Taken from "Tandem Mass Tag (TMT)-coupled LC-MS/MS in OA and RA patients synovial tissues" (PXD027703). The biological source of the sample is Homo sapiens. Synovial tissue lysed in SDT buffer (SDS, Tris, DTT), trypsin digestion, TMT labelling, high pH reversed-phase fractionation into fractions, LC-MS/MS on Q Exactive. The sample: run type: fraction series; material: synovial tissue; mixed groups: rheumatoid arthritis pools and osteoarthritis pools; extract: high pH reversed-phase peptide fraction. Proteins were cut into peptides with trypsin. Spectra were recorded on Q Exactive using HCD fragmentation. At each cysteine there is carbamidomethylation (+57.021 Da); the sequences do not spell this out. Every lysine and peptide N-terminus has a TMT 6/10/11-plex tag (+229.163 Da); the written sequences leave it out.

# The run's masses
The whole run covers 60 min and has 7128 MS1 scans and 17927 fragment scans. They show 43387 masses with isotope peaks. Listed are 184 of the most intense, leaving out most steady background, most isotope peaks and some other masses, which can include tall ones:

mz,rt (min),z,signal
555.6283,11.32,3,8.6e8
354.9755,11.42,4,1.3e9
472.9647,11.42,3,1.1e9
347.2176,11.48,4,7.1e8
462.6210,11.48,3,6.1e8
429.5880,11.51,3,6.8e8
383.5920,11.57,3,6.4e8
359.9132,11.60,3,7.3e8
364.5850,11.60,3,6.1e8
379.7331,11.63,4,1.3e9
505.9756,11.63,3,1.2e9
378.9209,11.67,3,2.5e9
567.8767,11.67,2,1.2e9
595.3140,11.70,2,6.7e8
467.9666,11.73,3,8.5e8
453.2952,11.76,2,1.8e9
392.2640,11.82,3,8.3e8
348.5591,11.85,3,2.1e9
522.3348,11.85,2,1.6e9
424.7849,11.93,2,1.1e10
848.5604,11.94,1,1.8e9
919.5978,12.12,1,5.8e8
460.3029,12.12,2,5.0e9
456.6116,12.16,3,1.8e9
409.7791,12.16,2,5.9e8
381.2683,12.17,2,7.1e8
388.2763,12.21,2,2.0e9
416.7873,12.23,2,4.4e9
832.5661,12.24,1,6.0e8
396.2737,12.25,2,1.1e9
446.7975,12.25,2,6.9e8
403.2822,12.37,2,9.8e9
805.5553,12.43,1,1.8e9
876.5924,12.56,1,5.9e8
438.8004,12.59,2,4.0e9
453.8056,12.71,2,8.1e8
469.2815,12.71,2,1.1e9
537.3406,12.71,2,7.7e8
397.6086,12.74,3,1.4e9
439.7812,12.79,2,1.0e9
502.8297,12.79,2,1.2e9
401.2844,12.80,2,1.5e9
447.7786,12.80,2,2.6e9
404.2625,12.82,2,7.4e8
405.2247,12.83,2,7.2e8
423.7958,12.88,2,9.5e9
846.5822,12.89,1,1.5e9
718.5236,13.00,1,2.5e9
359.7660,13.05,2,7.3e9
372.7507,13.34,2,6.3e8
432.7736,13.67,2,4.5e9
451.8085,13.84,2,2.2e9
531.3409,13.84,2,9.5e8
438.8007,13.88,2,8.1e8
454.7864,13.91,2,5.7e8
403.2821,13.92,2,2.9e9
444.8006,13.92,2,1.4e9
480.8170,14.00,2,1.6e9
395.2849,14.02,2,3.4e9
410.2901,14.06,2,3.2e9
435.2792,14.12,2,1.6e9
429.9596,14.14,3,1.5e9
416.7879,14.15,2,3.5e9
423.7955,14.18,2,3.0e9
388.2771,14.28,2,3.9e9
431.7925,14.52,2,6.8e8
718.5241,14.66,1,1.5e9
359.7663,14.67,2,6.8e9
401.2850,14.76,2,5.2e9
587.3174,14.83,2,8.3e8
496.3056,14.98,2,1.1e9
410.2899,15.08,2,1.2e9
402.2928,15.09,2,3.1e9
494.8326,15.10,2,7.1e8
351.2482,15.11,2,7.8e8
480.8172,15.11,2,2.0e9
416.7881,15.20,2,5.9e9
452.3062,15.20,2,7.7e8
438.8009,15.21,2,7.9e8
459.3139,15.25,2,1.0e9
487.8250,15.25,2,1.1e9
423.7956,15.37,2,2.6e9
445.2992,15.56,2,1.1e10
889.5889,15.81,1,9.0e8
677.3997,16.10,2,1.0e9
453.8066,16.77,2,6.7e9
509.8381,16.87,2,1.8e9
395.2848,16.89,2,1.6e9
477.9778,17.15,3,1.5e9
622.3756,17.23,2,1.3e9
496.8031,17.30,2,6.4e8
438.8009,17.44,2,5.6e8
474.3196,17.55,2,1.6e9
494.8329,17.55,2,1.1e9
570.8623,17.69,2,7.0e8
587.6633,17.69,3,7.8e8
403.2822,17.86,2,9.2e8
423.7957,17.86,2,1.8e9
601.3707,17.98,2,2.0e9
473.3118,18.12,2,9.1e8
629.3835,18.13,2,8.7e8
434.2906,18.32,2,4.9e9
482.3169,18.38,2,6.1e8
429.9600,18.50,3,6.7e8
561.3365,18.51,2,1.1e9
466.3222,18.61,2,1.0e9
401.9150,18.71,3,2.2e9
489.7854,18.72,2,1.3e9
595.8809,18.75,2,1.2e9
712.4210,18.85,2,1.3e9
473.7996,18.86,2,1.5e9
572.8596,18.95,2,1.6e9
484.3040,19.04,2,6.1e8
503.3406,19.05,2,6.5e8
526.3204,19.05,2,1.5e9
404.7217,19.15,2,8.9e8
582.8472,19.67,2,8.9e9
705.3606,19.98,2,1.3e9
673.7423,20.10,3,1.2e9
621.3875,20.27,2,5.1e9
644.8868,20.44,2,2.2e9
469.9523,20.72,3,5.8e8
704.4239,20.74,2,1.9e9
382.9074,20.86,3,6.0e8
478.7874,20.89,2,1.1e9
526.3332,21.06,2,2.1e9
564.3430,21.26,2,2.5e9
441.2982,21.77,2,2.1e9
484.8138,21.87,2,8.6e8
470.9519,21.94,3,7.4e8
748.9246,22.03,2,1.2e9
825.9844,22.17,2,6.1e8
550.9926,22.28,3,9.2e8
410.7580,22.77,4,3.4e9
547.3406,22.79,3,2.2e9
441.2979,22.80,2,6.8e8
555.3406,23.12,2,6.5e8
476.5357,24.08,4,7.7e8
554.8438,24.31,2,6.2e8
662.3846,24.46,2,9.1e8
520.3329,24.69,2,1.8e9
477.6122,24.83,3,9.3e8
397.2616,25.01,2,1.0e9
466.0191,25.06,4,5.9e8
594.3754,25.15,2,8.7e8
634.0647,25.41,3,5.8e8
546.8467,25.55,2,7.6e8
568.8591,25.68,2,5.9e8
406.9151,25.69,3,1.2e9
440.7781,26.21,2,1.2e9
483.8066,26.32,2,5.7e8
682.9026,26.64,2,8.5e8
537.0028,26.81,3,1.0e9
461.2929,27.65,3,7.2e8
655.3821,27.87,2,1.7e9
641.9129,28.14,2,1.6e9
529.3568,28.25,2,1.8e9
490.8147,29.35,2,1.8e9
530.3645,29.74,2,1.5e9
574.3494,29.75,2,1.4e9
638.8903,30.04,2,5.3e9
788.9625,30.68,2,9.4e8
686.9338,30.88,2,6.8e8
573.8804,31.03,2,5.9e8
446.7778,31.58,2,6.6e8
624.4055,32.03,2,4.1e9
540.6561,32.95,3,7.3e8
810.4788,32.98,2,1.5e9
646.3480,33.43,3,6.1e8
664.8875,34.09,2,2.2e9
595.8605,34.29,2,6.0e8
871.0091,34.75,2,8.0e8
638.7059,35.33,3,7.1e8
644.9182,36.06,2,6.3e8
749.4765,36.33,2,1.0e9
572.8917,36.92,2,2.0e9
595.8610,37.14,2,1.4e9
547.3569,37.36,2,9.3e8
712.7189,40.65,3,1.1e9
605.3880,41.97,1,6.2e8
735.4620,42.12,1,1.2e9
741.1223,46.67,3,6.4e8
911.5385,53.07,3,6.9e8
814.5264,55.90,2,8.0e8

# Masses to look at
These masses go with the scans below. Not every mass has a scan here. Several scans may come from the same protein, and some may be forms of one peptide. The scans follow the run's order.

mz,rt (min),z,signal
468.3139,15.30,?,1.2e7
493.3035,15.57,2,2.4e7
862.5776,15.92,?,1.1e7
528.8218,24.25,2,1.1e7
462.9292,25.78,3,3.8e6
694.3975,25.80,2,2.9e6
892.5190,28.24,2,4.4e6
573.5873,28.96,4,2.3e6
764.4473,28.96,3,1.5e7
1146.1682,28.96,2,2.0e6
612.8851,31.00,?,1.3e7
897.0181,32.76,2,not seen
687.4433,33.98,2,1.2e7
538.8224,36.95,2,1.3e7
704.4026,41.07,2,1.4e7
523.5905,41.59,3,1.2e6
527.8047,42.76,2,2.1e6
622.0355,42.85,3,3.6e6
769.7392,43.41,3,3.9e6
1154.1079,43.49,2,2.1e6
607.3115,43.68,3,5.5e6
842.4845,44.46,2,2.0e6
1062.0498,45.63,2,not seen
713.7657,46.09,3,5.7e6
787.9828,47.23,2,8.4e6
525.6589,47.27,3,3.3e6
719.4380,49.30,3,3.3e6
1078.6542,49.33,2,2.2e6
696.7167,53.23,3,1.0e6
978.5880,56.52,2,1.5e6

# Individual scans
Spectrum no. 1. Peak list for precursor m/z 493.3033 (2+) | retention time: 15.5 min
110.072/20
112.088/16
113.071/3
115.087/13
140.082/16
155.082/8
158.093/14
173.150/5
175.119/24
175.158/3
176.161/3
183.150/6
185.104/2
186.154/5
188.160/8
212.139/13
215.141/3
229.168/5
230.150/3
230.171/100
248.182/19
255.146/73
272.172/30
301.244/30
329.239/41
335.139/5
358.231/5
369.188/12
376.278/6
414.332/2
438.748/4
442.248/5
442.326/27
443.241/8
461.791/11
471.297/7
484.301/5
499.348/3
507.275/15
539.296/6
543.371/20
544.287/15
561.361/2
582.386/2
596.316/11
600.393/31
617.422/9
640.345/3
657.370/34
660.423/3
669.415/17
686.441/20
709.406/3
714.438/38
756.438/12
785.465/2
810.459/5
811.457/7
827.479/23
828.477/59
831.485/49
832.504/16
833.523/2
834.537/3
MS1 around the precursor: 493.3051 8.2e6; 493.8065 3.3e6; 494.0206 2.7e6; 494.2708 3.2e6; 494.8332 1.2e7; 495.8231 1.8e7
Explained peaks: 230.171 whole tag, 255.146 y(2)-NH3, 329.239 b(1), 714.438 b(5), 657.370 y(6), 600.393 b(4), 272.172 y(2), 301.244 a(1), 442.326 b(2), 175.119 y(1), 686.441 a(5), 543.371 b(3), 112.088 imm R-NH3, 544.287 y(5), 158.093 y(1)-NH3, 369.188 y(3)-NH3, 443.241 y(4), 484.301 precursor-H2O++, 215.141 int(LT), 640.345 y(6)-NH3, 582.386 b(4)-H2O, 414.332 a(2)
Assignment: VLTGNPR
Est. probability: 99%

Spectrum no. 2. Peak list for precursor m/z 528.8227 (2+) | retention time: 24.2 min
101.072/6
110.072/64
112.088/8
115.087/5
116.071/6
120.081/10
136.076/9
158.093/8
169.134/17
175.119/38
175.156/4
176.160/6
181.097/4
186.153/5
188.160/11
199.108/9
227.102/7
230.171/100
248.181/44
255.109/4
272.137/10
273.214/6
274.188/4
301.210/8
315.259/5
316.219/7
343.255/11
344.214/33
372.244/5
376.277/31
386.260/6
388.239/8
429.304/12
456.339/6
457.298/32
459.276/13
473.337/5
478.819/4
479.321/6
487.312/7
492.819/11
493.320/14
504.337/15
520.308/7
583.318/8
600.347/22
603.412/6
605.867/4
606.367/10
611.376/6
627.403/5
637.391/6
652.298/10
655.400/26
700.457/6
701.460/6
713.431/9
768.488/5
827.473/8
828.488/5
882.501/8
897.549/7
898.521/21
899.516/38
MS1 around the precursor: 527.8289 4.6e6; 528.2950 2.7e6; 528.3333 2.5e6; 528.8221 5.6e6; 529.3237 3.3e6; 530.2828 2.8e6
Explained peaks: 230.171 whole tag, 175.119 y(1), 344.214 b(1), 457.298 b(2), 655.400 b(4), 600.347 y(5), 429.304 a(2), 272.137 y(2)-NH3, 713.431 y(6), 112.088 imm R-NH3, 158.093 y(1)-NH3, 583.318 y(5)-NH3, 316.219 a(1), 520.308 precursor-NH3++, 637.391 b(4)-H2O, 627.403 a(4), 768.488 b(5)
Assignment: NLPTINR
Est. probability: 50%
Could also be: NIPTLNR (50%)
The I/L forms fit the peaks equally well.

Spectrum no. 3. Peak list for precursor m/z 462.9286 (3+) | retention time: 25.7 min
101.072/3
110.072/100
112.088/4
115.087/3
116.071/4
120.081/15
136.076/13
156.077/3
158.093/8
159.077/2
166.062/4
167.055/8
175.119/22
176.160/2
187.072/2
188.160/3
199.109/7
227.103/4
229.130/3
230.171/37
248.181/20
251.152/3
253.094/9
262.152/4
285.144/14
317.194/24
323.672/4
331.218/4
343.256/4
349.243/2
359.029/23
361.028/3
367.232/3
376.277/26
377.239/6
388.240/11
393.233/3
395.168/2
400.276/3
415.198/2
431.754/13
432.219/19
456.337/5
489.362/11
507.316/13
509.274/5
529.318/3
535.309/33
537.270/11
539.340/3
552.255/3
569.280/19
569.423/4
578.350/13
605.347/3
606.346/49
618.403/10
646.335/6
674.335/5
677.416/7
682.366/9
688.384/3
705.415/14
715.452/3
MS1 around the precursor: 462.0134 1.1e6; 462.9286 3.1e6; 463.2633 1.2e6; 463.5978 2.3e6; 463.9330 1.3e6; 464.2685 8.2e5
Explained peaks: 110.072 imm H, 606.346 b(4), 230.171 whole tag, 535.309 b(3), 317.194 y(3), 175.119 y(1), 569.280 y(5), 432.219 y(4), 120.081 imm F, 705.415 b(5), 285.144 y(5)++, 507.316 a(3), 578.350 a(4), 388.240 b(2), 682.366 y(6), 253.094 int(HD), 158.093 y(1)-NH3, 677.416 a(5), 331.218 b(1), 112.088 imm R-NH3, 229.130 y(2)-NH3, 251.152 int(IH), 552.255 y(5)-NH3, 187.072 int(DA), 395.168 int(HDAA), 159.077 int(DA-CO), 415.198 y(4)-NH3
Assignment: TGFAVIHDAAR
Est. probability: 99%

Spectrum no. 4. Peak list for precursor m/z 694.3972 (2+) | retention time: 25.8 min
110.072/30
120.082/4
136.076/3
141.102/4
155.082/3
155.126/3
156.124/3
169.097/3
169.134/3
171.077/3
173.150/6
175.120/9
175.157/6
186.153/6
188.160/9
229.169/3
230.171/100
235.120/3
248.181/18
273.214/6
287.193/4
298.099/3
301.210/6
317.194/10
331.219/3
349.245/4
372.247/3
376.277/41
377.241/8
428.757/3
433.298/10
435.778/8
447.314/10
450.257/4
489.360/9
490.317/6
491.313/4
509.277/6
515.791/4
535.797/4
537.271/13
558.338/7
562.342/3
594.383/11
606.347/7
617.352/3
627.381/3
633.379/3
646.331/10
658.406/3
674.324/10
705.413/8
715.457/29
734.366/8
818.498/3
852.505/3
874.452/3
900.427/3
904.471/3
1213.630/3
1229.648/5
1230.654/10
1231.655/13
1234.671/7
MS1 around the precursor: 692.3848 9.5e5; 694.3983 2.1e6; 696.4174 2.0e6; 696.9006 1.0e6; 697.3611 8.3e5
Explained peaks: 230.171 whole tag, 110.072 imm H, 317.194 y(3), 175.120 y(1), 705.413 b(5), 606.347 b(4), 120.082 imm F, 535.797 b(8)++, 818.498 b(6), 331.219 b(1)
Assignment: TGFAVIHDAAR via the M+1 peak
Est. probability: 40%

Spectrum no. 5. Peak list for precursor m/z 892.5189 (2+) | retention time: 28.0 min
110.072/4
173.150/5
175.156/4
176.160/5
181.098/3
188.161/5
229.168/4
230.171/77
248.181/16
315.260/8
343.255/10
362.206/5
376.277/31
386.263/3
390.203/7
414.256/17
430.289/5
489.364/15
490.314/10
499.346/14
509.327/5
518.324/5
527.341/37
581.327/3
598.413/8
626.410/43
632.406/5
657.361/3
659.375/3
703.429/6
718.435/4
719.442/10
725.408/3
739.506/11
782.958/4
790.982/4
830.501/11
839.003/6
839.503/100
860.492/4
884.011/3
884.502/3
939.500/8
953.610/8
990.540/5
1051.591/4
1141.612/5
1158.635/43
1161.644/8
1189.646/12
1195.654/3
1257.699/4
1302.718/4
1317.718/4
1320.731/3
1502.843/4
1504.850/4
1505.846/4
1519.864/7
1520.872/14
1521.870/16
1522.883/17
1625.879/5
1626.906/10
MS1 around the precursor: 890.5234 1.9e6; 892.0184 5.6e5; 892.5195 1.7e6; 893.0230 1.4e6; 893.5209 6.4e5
Explained peaks: 230.171 whole tag, 626.410 b(4), 1158.635 y(9), 527.341 b(3), 376.277 y(1), 414.256 b(2), 499.346 a(3), 490.314 y(2), 598.413 a(4), 703.429 y(4), 1141.612 y(9)-NH3, 509.327 b(3)-H2O, 990.540 y(7), 1257.699 y(10), 1195.654 b(10), 386.263 a(2), 884.011 precursor-NH3++
Assignment: PSLVPASAENVNK
Est. probability: 99%

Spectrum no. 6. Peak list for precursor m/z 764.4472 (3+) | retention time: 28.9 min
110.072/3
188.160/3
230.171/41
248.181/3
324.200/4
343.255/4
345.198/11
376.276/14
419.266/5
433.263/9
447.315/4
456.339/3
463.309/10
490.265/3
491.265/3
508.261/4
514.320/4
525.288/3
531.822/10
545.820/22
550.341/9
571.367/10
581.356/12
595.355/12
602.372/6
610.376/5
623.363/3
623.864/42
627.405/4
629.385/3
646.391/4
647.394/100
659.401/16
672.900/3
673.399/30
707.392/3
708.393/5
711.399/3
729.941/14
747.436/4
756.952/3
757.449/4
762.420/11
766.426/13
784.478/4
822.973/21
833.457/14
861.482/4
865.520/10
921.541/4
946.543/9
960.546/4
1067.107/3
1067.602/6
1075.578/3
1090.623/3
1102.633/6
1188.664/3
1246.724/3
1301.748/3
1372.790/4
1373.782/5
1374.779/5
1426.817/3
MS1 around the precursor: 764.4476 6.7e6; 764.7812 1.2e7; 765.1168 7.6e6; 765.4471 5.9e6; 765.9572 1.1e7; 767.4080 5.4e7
Explained peaks: 647.394 y(4), 623.864 b(7)++, 230.171 whole tag, 673.399 b(8)++, 545.820 b(5)++, 822.973 b(11)++, 376.276 y(1), 833.457 y(6), 729.941 b(9)++, 595.355 b(6)++, 762.420 y(5), 345.198 b(1), 463.309 y(2), 865.520 b(3), 550.341 y(3), 946.543 y(7), 433.263 b(3)++, 1102.633 y(9), 508.261 b(2), 757.449 b(10)-NH3++ isotope, 324.200 y(4)++, 629.385 y(4)-H2O, 1426.817 y(12), 1246.724 b(7), 1090.623 b(5), 756.952 b(10)-NH3++
Assignment: DYKPQVGVIADPSSK
Est. probability: 99%

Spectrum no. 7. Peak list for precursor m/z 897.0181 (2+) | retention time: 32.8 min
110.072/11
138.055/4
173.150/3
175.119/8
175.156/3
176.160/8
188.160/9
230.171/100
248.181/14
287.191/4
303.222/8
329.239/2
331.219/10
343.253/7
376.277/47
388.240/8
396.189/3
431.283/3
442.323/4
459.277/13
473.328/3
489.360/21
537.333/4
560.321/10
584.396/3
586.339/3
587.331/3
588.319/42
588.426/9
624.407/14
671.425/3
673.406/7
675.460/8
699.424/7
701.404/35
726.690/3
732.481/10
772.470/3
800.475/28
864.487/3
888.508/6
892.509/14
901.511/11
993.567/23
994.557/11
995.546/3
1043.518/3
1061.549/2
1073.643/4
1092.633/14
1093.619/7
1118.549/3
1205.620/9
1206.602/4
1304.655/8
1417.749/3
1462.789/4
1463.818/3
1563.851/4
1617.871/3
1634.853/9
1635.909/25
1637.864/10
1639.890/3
Explained peaks: 230.171 whole tag, 376.277 y(1), 588.319 b(4), 701.404 b(5), 800.475 b(6), 993.567 y(7), 489.360 y(2), 892.509 y(6), 1092.633 y(8), 459.277 b(3), 901.511 b(7), 560.321 a(4), 732.481 y(5), 331.219 b(1), 1205.620 b(10), 588.426 y(3), 303.222 a(1), 1304.655 b(11), 388.240 b(2), 675.460 y(4), 673.406 a(5), 888.508 precursor-NH3++, 1462.789 y(12), 1417.749 b(12), 431.283 a(3), 1061.549 b(8)
Assignment: TGAELVTCGSVLK
Est. probability: 99%

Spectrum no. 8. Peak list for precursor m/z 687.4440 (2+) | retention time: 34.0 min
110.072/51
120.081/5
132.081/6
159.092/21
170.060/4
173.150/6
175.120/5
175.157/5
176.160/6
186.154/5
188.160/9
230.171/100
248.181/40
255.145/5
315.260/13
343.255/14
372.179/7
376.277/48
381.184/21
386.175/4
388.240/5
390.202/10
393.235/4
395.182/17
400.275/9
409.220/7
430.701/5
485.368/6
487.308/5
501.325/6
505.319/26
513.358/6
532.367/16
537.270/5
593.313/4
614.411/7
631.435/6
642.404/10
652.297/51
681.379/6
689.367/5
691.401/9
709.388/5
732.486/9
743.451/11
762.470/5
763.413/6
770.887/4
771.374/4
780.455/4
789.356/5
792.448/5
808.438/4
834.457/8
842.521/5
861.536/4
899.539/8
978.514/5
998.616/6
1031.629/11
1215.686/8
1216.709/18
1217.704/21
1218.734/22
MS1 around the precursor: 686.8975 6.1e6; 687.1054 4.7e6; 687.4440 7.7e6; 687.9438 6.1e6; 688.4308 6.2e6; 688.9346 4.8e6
Explained peaks: 230.171 whole tag, 376.277 y(1), 532.367 y(3), 343.255 b(1), 315.260 a(1), 743.451 b(5), 1031.629 y(8), 642.404 b(4), 732.486 y(5), 400.275 b(2), 899.539 b(7), 614.411 y(4)-NH3, 631.435 y(4), 998.616 b(8), 513.358 b(3), 485.368 a(3), 842.521 b(6), 861.536 y(6)
Assignment: IGLETVGVK
Est. probability: 99%

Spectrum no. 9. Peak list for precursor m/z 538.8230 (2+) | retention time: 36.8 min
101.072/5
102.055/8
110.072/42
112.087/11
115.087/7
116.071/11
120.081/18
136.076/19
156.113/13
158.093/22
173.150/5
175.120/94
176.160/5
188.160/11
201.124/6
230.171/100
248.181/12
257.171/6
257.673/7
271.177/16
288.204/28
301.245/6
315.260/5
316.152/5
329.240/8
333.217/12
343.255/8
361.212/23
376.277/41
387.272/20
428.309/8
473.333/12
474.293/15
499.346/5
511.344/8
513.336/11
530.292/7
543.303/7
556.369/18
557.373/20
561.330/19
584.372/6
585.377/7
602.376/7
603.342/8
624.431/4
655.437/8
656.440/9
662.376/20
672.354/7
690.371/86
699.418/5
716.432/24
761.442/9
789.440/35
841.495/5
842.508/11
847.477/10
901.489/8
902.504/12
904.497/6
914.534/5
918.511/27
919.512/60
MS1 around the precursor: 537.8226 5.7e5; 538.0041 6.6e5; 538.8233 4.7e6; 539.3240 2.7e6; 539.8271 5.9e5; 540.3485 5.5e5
Explained peaks: 230.171 whole tag, 175.120 y(1), 690.371 b(4), 789.440 b(5), 288.204 y(2), 716.432 y(6), 361.212 b(1), 158.093 y(1)-NH3, 387.272 y(3), 662.376 a(4), 561.330 b(3), 271.177 y(2)-NH3, 474.293 b(2), 333.217 a(1), 112.087 imm R-NH3, 761.442 a(5), 102.055 imm E, 603.342 y(5), 316.152 int(SEV)
Assignment: MLSEVLR
Est. probability: 99%

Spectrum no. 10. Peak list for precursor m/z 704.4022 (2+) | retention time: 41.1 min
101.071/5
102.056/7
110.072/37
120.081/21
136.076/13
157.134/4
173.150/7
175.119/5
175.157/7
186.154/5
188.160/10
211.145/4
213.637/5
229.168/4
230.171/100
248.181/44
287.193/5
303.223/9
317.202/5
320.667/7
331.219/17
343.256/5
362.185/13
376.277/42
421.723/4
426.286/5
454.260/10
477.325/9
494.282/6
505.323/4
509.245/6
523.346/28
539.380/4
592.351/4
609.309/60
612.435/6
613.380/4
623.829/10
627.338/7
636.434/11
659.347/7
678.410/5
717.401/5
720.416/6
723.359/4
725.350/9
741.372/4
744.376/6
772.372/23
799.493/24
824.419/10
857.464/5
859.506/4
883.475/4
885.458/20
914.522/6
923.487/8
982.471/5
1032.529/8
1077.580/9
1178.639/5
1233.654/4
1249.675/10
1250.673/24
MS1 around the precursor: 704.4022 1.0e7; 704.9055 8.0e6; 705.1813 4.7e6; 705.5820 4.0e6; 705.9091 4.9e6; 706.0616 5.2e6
Explained peaks: 230.171 whole tag, 609.309 b(3), 376.277 y(1), 523.346 y(2), 799.493 y(4), 772.372 b(4), 120.081 imm F, 885.458 b(5), 331.219 b(1), 136.076 imm Y, 636.434 y(3), 1077.580 y(6), 303.223 a(1), 1032.529 b(6), 914.522 y(5), 744.376 a(4), 494.282 b(2), 857.464 a(5)
Assignment: TYDYLFK
Est. probability: 99%

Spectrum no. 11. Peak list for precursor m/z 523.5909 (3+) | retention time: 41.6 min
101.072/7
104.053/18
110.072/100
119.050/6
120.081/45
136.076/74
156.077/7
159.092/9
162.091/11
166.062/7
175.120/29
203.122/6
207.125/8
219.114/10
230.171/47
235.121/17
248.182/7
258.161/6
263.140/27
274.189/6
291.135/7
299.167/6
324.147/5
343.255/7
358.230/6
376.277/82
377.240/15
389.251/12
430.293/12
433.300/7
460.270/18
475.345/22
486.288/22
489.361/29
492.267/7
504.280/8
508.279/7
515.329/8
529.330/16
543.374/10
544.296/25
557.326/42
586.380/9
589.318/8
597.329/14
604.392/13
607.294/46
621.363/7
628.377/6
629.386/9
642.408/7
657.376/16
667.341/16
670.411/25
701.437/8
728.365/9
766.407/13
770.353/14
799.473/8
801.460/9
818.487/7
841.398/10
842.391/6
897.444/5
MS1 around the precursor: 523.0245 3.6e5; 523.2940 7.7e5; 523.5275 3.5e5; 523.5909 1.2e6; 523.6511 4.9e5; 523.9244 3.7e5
Explained peaks: 110.072 imm H, 136.076 imm Y, 230.171 whole tag, 607.294 b(3), 120.081 imm F, 175.120 y(1), 104.053 imm M, 460.270 y(3), 377.240 b(1), 597.329 y(4), 770.353 b(4), 841.398 b(5), 728.365 y(5), 159.092 imm W, 492.267 b(2), 299.167 y(4)++, 274.189 y(2)
Assignment: FDDYAMHWVR
Est. probability: 99%

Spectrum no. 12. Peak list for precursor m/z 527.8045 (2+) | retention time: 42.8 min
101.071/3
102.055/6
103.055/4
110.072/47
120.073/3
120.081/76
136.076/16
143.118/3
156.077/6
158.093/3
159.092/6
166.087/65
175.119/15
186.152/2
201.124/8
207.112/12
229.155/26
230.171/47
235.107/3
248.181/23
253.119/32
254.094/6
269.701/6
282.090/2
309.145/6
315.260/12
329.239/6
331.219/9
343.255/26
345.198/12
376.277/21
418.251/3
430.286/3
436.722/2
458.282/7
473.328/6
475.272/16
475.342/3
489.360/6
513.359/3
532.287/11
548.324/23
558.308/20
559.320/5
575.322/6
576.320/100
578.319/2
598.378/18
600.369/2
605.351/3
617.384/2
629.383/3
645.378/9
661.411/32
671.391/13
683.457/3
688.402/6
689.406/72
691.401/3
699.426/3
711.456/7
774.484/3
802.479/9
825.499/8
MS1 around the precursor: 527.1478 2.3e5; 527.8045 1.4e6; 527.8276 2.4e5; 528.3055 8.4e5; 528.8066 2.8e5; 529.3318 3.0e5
Explained peaks: 576.320 b(4), 120.081 imm F, 689.406 b(5), 166.087 y(1), 230.171 whole tag, 253.119 y(2), 661.411 a(5), 548.324 a(4), 558.308 b(4)-H2O, 475.272 b(3), 671.391 b(5)-H2O, 331.219 b(1), 201.124 int(IS), 418.251 b(2), 235.107 y(2)-H2O
Assignment: TSGTLISF
Est. probability: 99%

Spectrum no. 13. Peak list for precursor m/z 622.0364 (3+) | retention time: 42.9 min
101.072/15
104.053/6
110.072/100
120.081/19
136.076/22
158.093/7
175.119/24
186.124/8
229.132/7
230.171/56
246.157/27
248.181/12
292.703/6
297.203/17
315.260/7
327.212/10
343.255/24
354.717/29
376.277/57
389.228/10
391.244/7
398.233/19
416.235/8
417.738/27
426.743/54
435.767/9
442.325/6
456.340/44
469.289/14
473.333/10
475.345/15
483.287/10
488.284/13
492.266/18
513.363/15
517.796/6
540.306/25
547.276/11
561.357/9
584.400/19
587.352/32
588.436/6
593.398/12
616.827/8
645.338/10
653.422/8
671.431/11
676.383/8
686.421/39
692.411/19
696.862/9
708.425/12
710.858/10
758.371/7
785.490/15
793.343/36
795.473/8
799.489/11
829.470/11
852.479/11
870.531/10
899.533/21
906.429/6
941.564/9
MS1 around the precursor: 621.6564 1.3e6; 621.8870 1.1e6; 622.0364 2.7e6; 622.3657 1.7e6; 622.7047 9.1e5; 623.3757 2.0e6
Explained peaks: 110.072 imm H, 230.171 whole tag, 426.743 b(6)++, 456.340 b(2), 686.421 y(6), 587.352 y(5), 354.717 b(4)++, 417.738 b(6)-H2O++, 246.157 y(2), 540.306 b(8)++, 343.255 b(1), 175.119 y(1), 899.533 y(8), 398.233 b(5)++, 297.203 b(3)++, 785.490 y(7), 488.284 y(4), 708.425 b(4), 593.398 b(3), 852.479 b(6), 389.228 b(5)-H2O++, 483.287 b(7)++, 158.093 y(1)-NH3, 315.260 a(1), 229.132 y(2)-NH3
Assignment: LLHDSGLNVVVLEAR
Est. probability: 99%

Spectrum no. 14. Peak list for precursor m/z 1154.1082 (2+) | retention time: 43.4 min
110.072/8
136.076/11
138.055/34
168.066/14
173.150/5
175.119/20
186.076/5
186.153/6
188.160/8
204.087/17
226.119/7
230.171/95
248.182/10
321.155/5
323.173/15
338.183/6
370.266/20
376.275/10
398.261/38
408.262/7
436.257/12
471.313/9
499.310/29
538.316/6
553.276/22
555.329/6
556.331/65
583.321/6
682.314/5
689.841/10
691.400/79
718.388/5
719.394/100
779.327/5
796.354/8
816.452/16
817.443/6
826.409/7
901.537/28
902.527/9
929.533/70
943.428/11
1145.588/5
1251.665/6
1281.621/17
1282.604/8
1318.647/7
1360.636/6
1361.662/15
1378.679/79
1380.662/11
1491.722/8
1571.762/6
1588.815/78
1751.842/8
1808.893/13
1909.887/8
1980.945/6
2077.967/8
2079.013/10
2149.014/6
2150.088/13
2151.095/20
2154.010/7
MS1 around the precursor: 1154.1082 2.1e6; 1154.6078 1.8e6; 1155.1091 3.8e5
Explained peaks: 719.394 b(5), 230.171 whole tag, 691.400 a(5), 1378.679 y(11), 1588.815 y(13), 929.533 b(7), 556.331 b(4), 398.261 b(2), 499.310 b(3), 901.537 a(7), 553.276 y(4), 370.266 a(2), 175.119 y(1), 1281.621 y(10), 816.452 b(6), 1361.662 y(11)-NH3, 323.173 int(PPQ), 1808.893 y(15), 436.257 int(LPPQ), 136.076 imm Y, 943.428 y(7), 689.841 y(11)++, 471.313 a(3), 796.354 y(6), 226.119 int(PQ), 338.183 y(2), 538.316 b(4)-H2O, 583.321 int(PPQIF), 682.314 y(5), 321.155 y(2)-NH3, 779.327 y(6)-NH3, 1145.588 precursor-NH3++
Assignment: PATGYPLPPQIFNESQYR
Est. probability: 99%

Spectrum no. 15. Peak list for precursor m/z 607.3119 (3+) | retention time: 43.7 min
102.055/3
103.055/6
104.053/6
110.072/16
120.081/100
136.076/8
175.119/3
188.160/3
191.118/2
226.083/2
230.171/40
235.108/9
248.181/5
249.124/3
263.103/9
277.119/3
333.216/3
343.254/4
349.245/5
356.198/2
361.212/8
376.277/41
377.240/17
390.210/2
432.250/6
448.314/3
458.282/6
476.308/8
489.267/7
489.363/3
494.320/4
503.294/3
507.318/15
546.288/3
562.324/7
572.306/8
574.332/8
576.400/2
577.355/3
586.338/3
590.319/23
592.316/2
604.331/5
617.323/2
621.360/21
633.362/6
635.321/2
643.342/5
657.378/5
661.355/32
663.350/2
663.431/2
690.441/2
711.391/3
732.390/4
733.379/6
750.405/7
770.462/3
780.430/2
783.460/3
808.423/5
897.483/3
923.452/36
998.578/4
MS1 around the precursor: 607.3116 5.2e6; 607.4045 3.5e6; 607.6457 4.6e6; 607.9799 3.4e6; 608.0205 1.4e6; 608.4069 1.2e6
Explained peaks: 120.081 imm F, 376.277 y(1), 230.171 whole tag, 923.452 b(7), 661.355 b(5), 590.319 b(4), 621.360 y(3), 507.318 y(2), 235.108 int(FD-CO), 263.103 int(FD), 572.306 b(4)-H2O, 361.212 b(1), 750.405 y(4), 489.267 b(3), 562.324 a(4), 733.379 y(4)-NH3, 104.053 imm M, 633.362 a(5), 432.250 b(2), 604.331 y(3)-NH3, 808.423 b(6), 643.342 b(5)-H2O, 732.390 y(4)-H2O, 102.055 imm E, 277.119 int(FE), 249.124 int(FE-CO), 333.216 a(1), 780.430 a(6)
Assignment: MAGTAFDFENMK
Est. probability: 99%

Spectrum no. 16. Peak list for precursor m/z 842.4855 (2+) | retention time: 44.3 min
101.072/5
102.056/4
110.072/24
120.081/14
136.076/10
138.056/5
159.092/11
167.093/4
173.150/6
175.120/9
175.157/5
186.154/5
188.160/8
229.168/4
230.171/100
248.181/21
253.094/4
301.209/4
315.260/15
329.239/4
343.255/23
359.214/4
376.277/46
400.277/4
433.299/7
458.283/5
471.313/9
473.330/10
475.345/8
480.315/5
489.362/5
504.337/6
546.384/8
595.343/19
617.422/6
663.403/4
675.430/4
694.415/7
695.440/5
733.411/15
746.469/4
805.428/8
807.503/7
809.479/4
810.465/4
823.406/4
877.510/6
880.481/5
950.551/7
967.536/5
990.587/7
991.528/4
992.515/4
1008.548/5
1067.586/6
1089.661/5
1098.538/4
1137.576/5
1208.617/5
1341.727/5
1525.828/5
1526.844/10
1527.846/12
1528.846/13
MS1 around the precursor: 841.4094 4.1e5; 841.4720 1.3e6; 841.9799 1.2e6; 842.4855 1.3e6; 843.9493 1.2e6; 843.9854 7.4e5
Explained peaks: 230.171 whole tag, 376.277 y(1), 343.255 b(1), 733.411 b(4), 315.260 a(1), 120.081 imm F, 471.313 b(2), 475.345 y(2), 546.384 y(3), 950.551 y(6), 101.072 imm Q, 1208.617 b(8), 880.481 b(5), 1137.576 b(7), 1008.548 b(6), 675.430 y(4), 102.056 imm E
Assignment: LQFDFQEAVK via the M+1 peak
Est. probability: 99%

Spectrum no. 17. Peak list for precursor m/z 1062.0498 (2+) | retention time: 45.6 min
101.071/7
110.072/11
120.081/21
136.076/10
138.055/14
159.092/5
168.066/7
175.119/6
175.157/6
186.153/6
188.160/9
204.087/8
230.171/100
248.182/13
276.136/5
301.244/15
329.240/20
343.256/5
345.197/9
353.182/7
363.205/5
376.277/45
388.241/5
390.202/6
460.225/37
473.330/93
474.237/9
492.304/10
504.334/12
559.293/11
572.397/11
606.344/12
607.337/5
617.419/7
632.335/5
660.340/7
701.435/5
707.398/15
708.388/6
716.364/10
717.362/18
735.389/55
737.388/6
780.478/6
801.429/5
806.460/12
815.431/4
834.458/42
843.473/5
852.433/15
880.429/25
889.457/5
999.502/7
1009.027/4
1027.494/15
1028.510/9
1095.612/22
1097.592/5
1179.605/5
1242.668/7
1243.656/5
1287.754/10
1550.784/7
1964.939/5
Explained peaks: 230.171 whole tag, 376.277 y(1), 460.225 b(2), 880.429 b(6), 1095.612 y(7), 120.081 imm F, 717.362 b(5), 1027.494 b(7), 852.433 a(6), 504.334 y(2), 559.293 b(3), 136.076 imm Y, 345.197 b(1), 999.502 a(7), 660.340 b(4), 101.071 imm Q, 1242.668 y(8), 617.419 y(3), 780.478 y(4), 889.457 y(13)++
Assignment: DDVTGYFPSMYLQK via the M+1 peak
Est. probability: 99%

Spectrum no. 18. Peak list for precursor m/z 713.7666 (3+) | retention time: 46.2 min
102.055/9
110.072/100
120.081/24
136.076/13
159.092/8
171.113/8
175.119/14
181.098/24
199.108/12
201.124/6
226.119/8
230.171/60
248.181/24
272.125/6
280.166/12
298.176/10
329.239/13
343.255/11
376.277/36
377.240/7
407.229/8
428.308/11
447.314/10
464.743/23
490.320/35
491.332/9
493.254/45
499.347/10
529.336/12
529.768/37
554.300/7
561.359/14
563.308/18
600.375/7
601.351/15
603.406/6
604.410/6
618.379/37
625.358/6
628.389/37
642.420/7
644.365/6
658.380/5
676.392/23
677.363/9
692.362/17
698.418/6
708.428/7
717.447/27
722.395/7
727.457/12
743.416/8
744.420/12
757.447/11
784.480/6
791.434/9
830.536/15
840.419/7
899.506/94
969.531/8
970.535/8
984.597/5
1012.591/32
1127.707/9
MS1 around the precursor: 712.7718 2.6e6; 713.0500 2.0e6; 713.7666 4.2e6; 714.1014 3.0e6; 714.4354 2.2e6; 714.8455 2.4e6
Explained peaks: 899.506 b(7), 230.171 whole tag, 628.389 b(4), 618.379 y(3), 376.277 y(1), 490.320 y(2), 1012.591 b(8), 717.447 y(4), 601.351 y(3)-NH3, 830.536 y(5), 329.239 b(1), 727.457 b(5), 280.166 int(PTV-H2O), 428.308 b(2), 499.347 b(3), 298.176 int(PTV), 1127.707 y(8), 102.055 imm E, 784.480 b(6), 272.125 int(VGD), 984.597 a(8)
Assignment: VVAEVGDIPTVLVQNK
Est. probability: 99%

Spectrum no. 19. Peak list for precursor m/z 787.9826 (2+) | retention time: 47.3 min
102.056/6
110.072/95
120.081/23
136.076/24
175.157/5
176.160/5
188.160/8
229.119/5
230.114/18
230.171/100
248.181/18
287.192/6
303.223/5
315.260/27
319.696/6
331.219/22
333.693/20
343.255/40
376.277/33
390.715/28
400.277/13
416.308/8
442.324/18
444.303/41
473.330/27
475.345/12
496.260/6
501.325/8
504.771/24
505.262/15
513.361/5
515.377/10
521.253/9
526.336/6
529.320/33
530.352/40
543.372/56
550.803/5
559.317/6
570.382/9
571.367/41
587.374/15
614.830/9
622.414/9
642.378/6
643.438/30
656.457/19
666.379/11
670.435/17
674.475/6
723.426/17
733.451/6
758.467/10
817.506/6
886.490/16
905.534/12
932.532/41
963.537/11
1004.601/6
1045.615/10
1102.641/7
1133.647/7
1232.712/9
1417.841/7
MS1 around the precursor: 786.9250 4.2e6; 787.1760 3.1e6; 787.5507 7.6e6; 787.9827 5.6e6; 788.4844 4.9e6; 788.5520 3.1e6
Explained peaks: 230.171 whole tag, 543.372 a(3), 932.532 b(6), 571.367 b(3), 343.255 b(1), 530.352 y(3), 376.277 y(1), 643.438 y(4), 473.330 y(2), 315.260 a(1), 120.081 imm F, 442.324 b(2), 670.435 b(4), 905.534 y(6), 758.467 y(5), 1045.615 b(7), 1232.712 y(9), 1102.641 b(8), 1133.647 y(8), 1004.601 y(7), 817.506 b(5), 102.056 imm E
Assignment: IVEVFDIGPK
Est. probability: 99%

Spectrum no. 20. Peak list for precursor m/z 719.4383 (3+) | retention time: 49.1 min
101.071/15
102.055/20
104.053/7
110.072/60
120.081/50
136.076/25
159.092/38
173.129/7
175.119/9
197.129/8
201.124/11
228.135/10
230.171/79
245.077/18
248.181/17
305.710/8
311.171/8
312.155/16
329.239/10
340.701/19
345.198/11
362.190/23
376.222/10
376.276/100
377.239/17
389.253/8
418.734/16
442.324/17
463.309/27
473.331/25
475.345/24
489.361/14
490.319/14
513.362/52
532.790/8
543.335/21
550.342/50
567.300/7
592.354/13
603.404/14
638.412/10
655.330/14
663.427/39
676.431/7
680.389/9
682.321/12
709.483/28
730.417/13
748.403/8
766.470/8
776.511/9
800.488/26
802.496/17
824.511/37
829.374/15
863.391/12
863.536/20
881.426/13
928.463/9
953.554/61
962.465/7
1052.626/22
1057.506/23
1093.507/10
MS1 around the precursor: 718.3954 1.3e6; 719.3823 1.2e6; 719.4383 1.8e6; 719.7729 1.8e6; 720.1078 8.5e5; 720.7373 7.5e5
Explained peaks: 376.276 y(1), 230.171 whole tag, 953.554 b(7), 513.362 b(3), 550.342 y(3), 663.427 y(4), 824.511 b(6), 709.483 b(5), 463.309 y(2), 1052.626 b(8), 863.536 y(6), 102.055 imm E, 442.324 b(2), 312.155 int(PVD), 101.071 imm Q, 329.239 b(1), 776.511 y(5)
Assignment: VIAPVDEVQISILSSK
Est. probability: 99%

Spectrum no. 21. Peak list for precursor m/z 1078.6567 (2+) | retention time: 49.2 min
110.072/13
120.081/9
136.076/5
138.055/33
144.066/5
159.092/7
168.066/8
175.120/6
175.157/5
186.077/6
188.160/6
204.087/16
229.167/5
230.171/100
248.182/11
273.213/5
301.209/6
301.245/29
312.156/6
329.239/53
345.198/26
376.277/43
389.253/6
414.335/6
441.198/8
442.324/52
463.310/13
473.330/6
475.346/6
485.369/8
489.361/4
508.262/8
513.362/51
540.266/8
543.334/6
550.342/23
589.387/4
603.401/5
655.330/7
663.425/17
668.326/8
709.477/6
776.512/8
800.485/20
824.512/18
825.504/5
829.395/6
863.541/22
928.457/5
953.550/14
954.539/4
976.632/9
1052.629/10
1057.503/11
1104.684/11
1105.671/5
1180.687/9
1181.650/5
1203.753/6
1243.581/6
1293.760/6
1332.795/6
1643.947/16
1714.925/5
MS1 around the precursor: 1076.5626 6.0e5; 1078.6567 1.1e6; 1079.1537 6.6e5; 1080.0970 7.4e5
Same neutral mass as scan 20, in a different charge state and at about the same time. Recurring here: scan 20's b(7), b(8), y(1), y(2), y(3), y(4), y(5) and y(6).
Explained peaks: 230.171 whole tag, 329.239 b(1), 442.324 b(2), 513.362 b(3), 376.277 y(1), 301.245 a(1), 550.342 y(3), 863.541 y(6), 824.512 b(6), 663.425 y(4), 1643.947 y(13), 953.550 b(7), 463.310 y(2), 1104.684 y(8), 1052.629 b(8), 1180.687 b(9), 976.632 y(7), 441.198 int(PVDE), 540.266 int(PVDEV), 776.512 y(5), 668.326 int(PVDEVQ), 485.369 a(3), 312.156 int(PVD), 1203.753 y(9), 1332.795 y(10), 1293.760 b(10), 709.477 b(5)
Assignment: VIAPVDEVQISILSSK
Est. probability: 99%

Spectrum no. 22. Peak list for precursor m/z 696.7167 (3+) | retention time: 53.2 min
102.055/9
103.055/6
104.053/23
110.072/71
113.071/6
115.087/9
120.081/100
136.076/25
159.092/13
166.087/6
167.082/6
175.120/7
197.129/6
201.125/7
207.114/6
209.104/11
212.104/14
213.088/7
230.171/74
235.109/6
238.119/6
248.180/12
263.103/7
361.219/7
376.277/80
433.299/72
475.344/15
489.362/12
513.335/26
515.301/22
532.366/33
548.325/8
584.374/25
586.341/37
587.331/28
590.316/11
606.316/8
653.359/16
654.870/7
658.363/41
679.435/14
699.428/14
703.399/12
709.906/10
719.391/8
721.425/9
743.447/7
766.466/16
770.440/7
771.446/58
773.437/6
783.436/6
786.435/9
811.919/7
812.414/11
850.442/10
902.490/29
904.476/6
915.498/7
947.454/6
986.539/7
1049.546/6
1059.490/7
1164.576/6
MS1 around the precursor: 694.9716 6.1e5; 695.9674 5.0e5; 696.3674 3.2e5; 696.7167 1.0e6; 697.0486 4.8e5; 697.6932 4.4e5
Explained peaks: 120.081 imm F, 376.277 y(1), 230.171 whole tag, 433.299 y(2), 771.446 b(5), 658.363 b(4), 532.366 y(3), 902.490 b(6), 587.331 b(3), 104.053 imm M, 766.466 y(5), 679.435 y(4), 102.055 imm E, 263.103 int(FD), 743.447 a(5), 1049.546 b(7), 1164.576 b(8), 235.109 int(SF), 207.114 int(SF-CO)
Assignment: DLEALMFDRSFVGK via the M+2 peak
Est. probability: 90%

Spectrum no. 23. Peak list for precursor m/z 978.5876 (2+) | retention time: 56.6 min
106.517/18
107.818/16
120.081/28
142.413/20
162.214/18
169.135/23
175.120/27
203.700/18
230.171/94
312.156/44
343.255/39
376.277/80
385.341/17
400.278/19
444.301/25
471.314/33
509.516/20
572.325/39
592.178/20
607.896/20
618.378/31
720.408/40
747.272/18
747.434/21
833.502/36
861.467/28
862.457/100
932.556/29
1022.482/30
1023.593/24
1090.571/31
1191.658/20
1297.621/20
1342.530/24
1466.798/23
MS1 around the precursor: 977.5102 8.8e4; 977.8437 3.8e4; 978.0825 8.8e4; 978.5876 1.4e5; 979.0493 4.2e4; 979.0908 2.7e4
Explained peaks: 230.171 whole tag, 376.277 y(1), 720.408 b(4), 343.255 b(1), 833.502 b(5), 618.378 y(8)++, 932.556 b(6), 120.081 imm F, 444.301 b(2), 1023.593 y(6), 1466.798 b(10), 747.434 y(10)-H2O++
Assignment: ITFELVYEELLK via the M+1 peak
Est. probability: 99%

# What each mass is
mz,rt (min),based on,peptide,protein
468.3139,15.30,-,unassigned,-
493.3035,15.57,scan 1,VLTGNPR,SERPINF1
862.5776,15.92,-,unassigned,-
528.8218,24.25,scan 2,NLPTINR (I or L uncertain),ACACA (or a close relative)
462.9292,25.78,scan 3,TGFAVIHDAAR,CDKN2C
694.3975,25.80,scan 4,TGFAVIHDAAR via the M+1 peak (only a guess),"CDKN2C, if the peptide is right"
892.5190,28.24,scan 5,PSLVPASAENVNK,ITIH4
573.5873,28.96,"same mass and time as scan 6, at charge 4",DYKPQVGVIADPSSK,COL12A1
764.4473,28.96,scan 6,DYKPQVGVIADPSSK,COL12A1
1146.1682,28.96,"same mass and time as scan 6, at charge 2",DYKPQVGVIADPSSK,COL12A1
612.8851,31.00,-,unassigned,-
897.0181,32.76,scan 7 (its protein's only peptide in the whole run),TGAELVTCGSVLK,SDF2L1 (rests on one peptide)
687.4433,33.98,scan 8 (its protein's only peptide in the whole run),IGLETVGVK,TXNRD1 (rests on one peptide)
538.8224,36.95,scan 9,MLSEVLR,PECAM1
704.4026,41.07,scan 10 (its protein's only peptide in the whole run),TYDYLFK,RAB8A (or a close relative) (rests on one peptide)
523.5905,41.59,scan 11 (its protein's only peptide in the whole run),FDDYAMHWVR,IGHV3-43D (or a close relative) (rests on one peptide)
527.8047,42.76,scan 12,TSGTLISF,NNT
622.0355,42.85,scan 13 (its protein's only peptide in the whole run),LLHDSGLNVVVLEAR,MAOB (rests on one peptide)
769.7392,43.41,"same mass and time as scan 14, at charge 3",PATGYPLPPQIFNESQYR,SH3BGRL
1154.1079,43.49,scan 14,PATGYPLPPQIFNESQYR,SH3BGRL
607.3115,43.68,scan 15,MAGTAFDFENMK,GDI1
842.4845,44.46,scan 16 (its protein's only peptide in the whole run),LQFDFQEAVK via the M+1 peak,MEDAG (rests on one peptide)
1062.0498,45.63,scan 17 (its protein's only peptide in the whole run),DDVTGYFPSMYLQK via the M+1 peak,NCF1B (or a close relative) (rests on one peptide)
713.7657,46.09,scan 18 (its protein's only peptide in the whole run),VVAEVGDIPTVLVQNK,RAB23 (rests on one peptide)
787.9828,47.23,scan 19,IVEVFDIGPK,COL12A1
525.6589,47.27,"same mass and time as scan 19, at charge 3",IVEVFDIGPK,COL12A1
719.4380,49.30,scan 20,VIAPVDEVQISILSSK,PECAM1
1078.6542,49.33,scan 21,VIAPVDEVQISILSSK,PECAM1
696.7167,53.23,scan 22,DLEALMFDRSFVGK via the M+2 peak,PGM1
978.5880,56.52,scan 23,ITFELVYEELLK via the M+1 peak,ITIH4

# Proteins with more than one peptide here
- Scans 5 and 23: 2 peptides of Inter-alpha-trypsin inhibitor heavy chain H4 (ITIH4, Q14624). These scans cover residues 140-151 and 324-336 of its 930 residues.
- Scans 6 and 19: 2 peptides of Collagen alpha-1(XII) chain (COL12A1, Q99715). These scans cover residues 1225-1234 and 2603-2617 of its 3063 residues.
- Scans 9, 20 and 21: 2 peptides of Platelet endothelial cell adhesion molecule (PECAM1, P16284). These scans cover residues 487-493 and 496-511 of its 738 residues.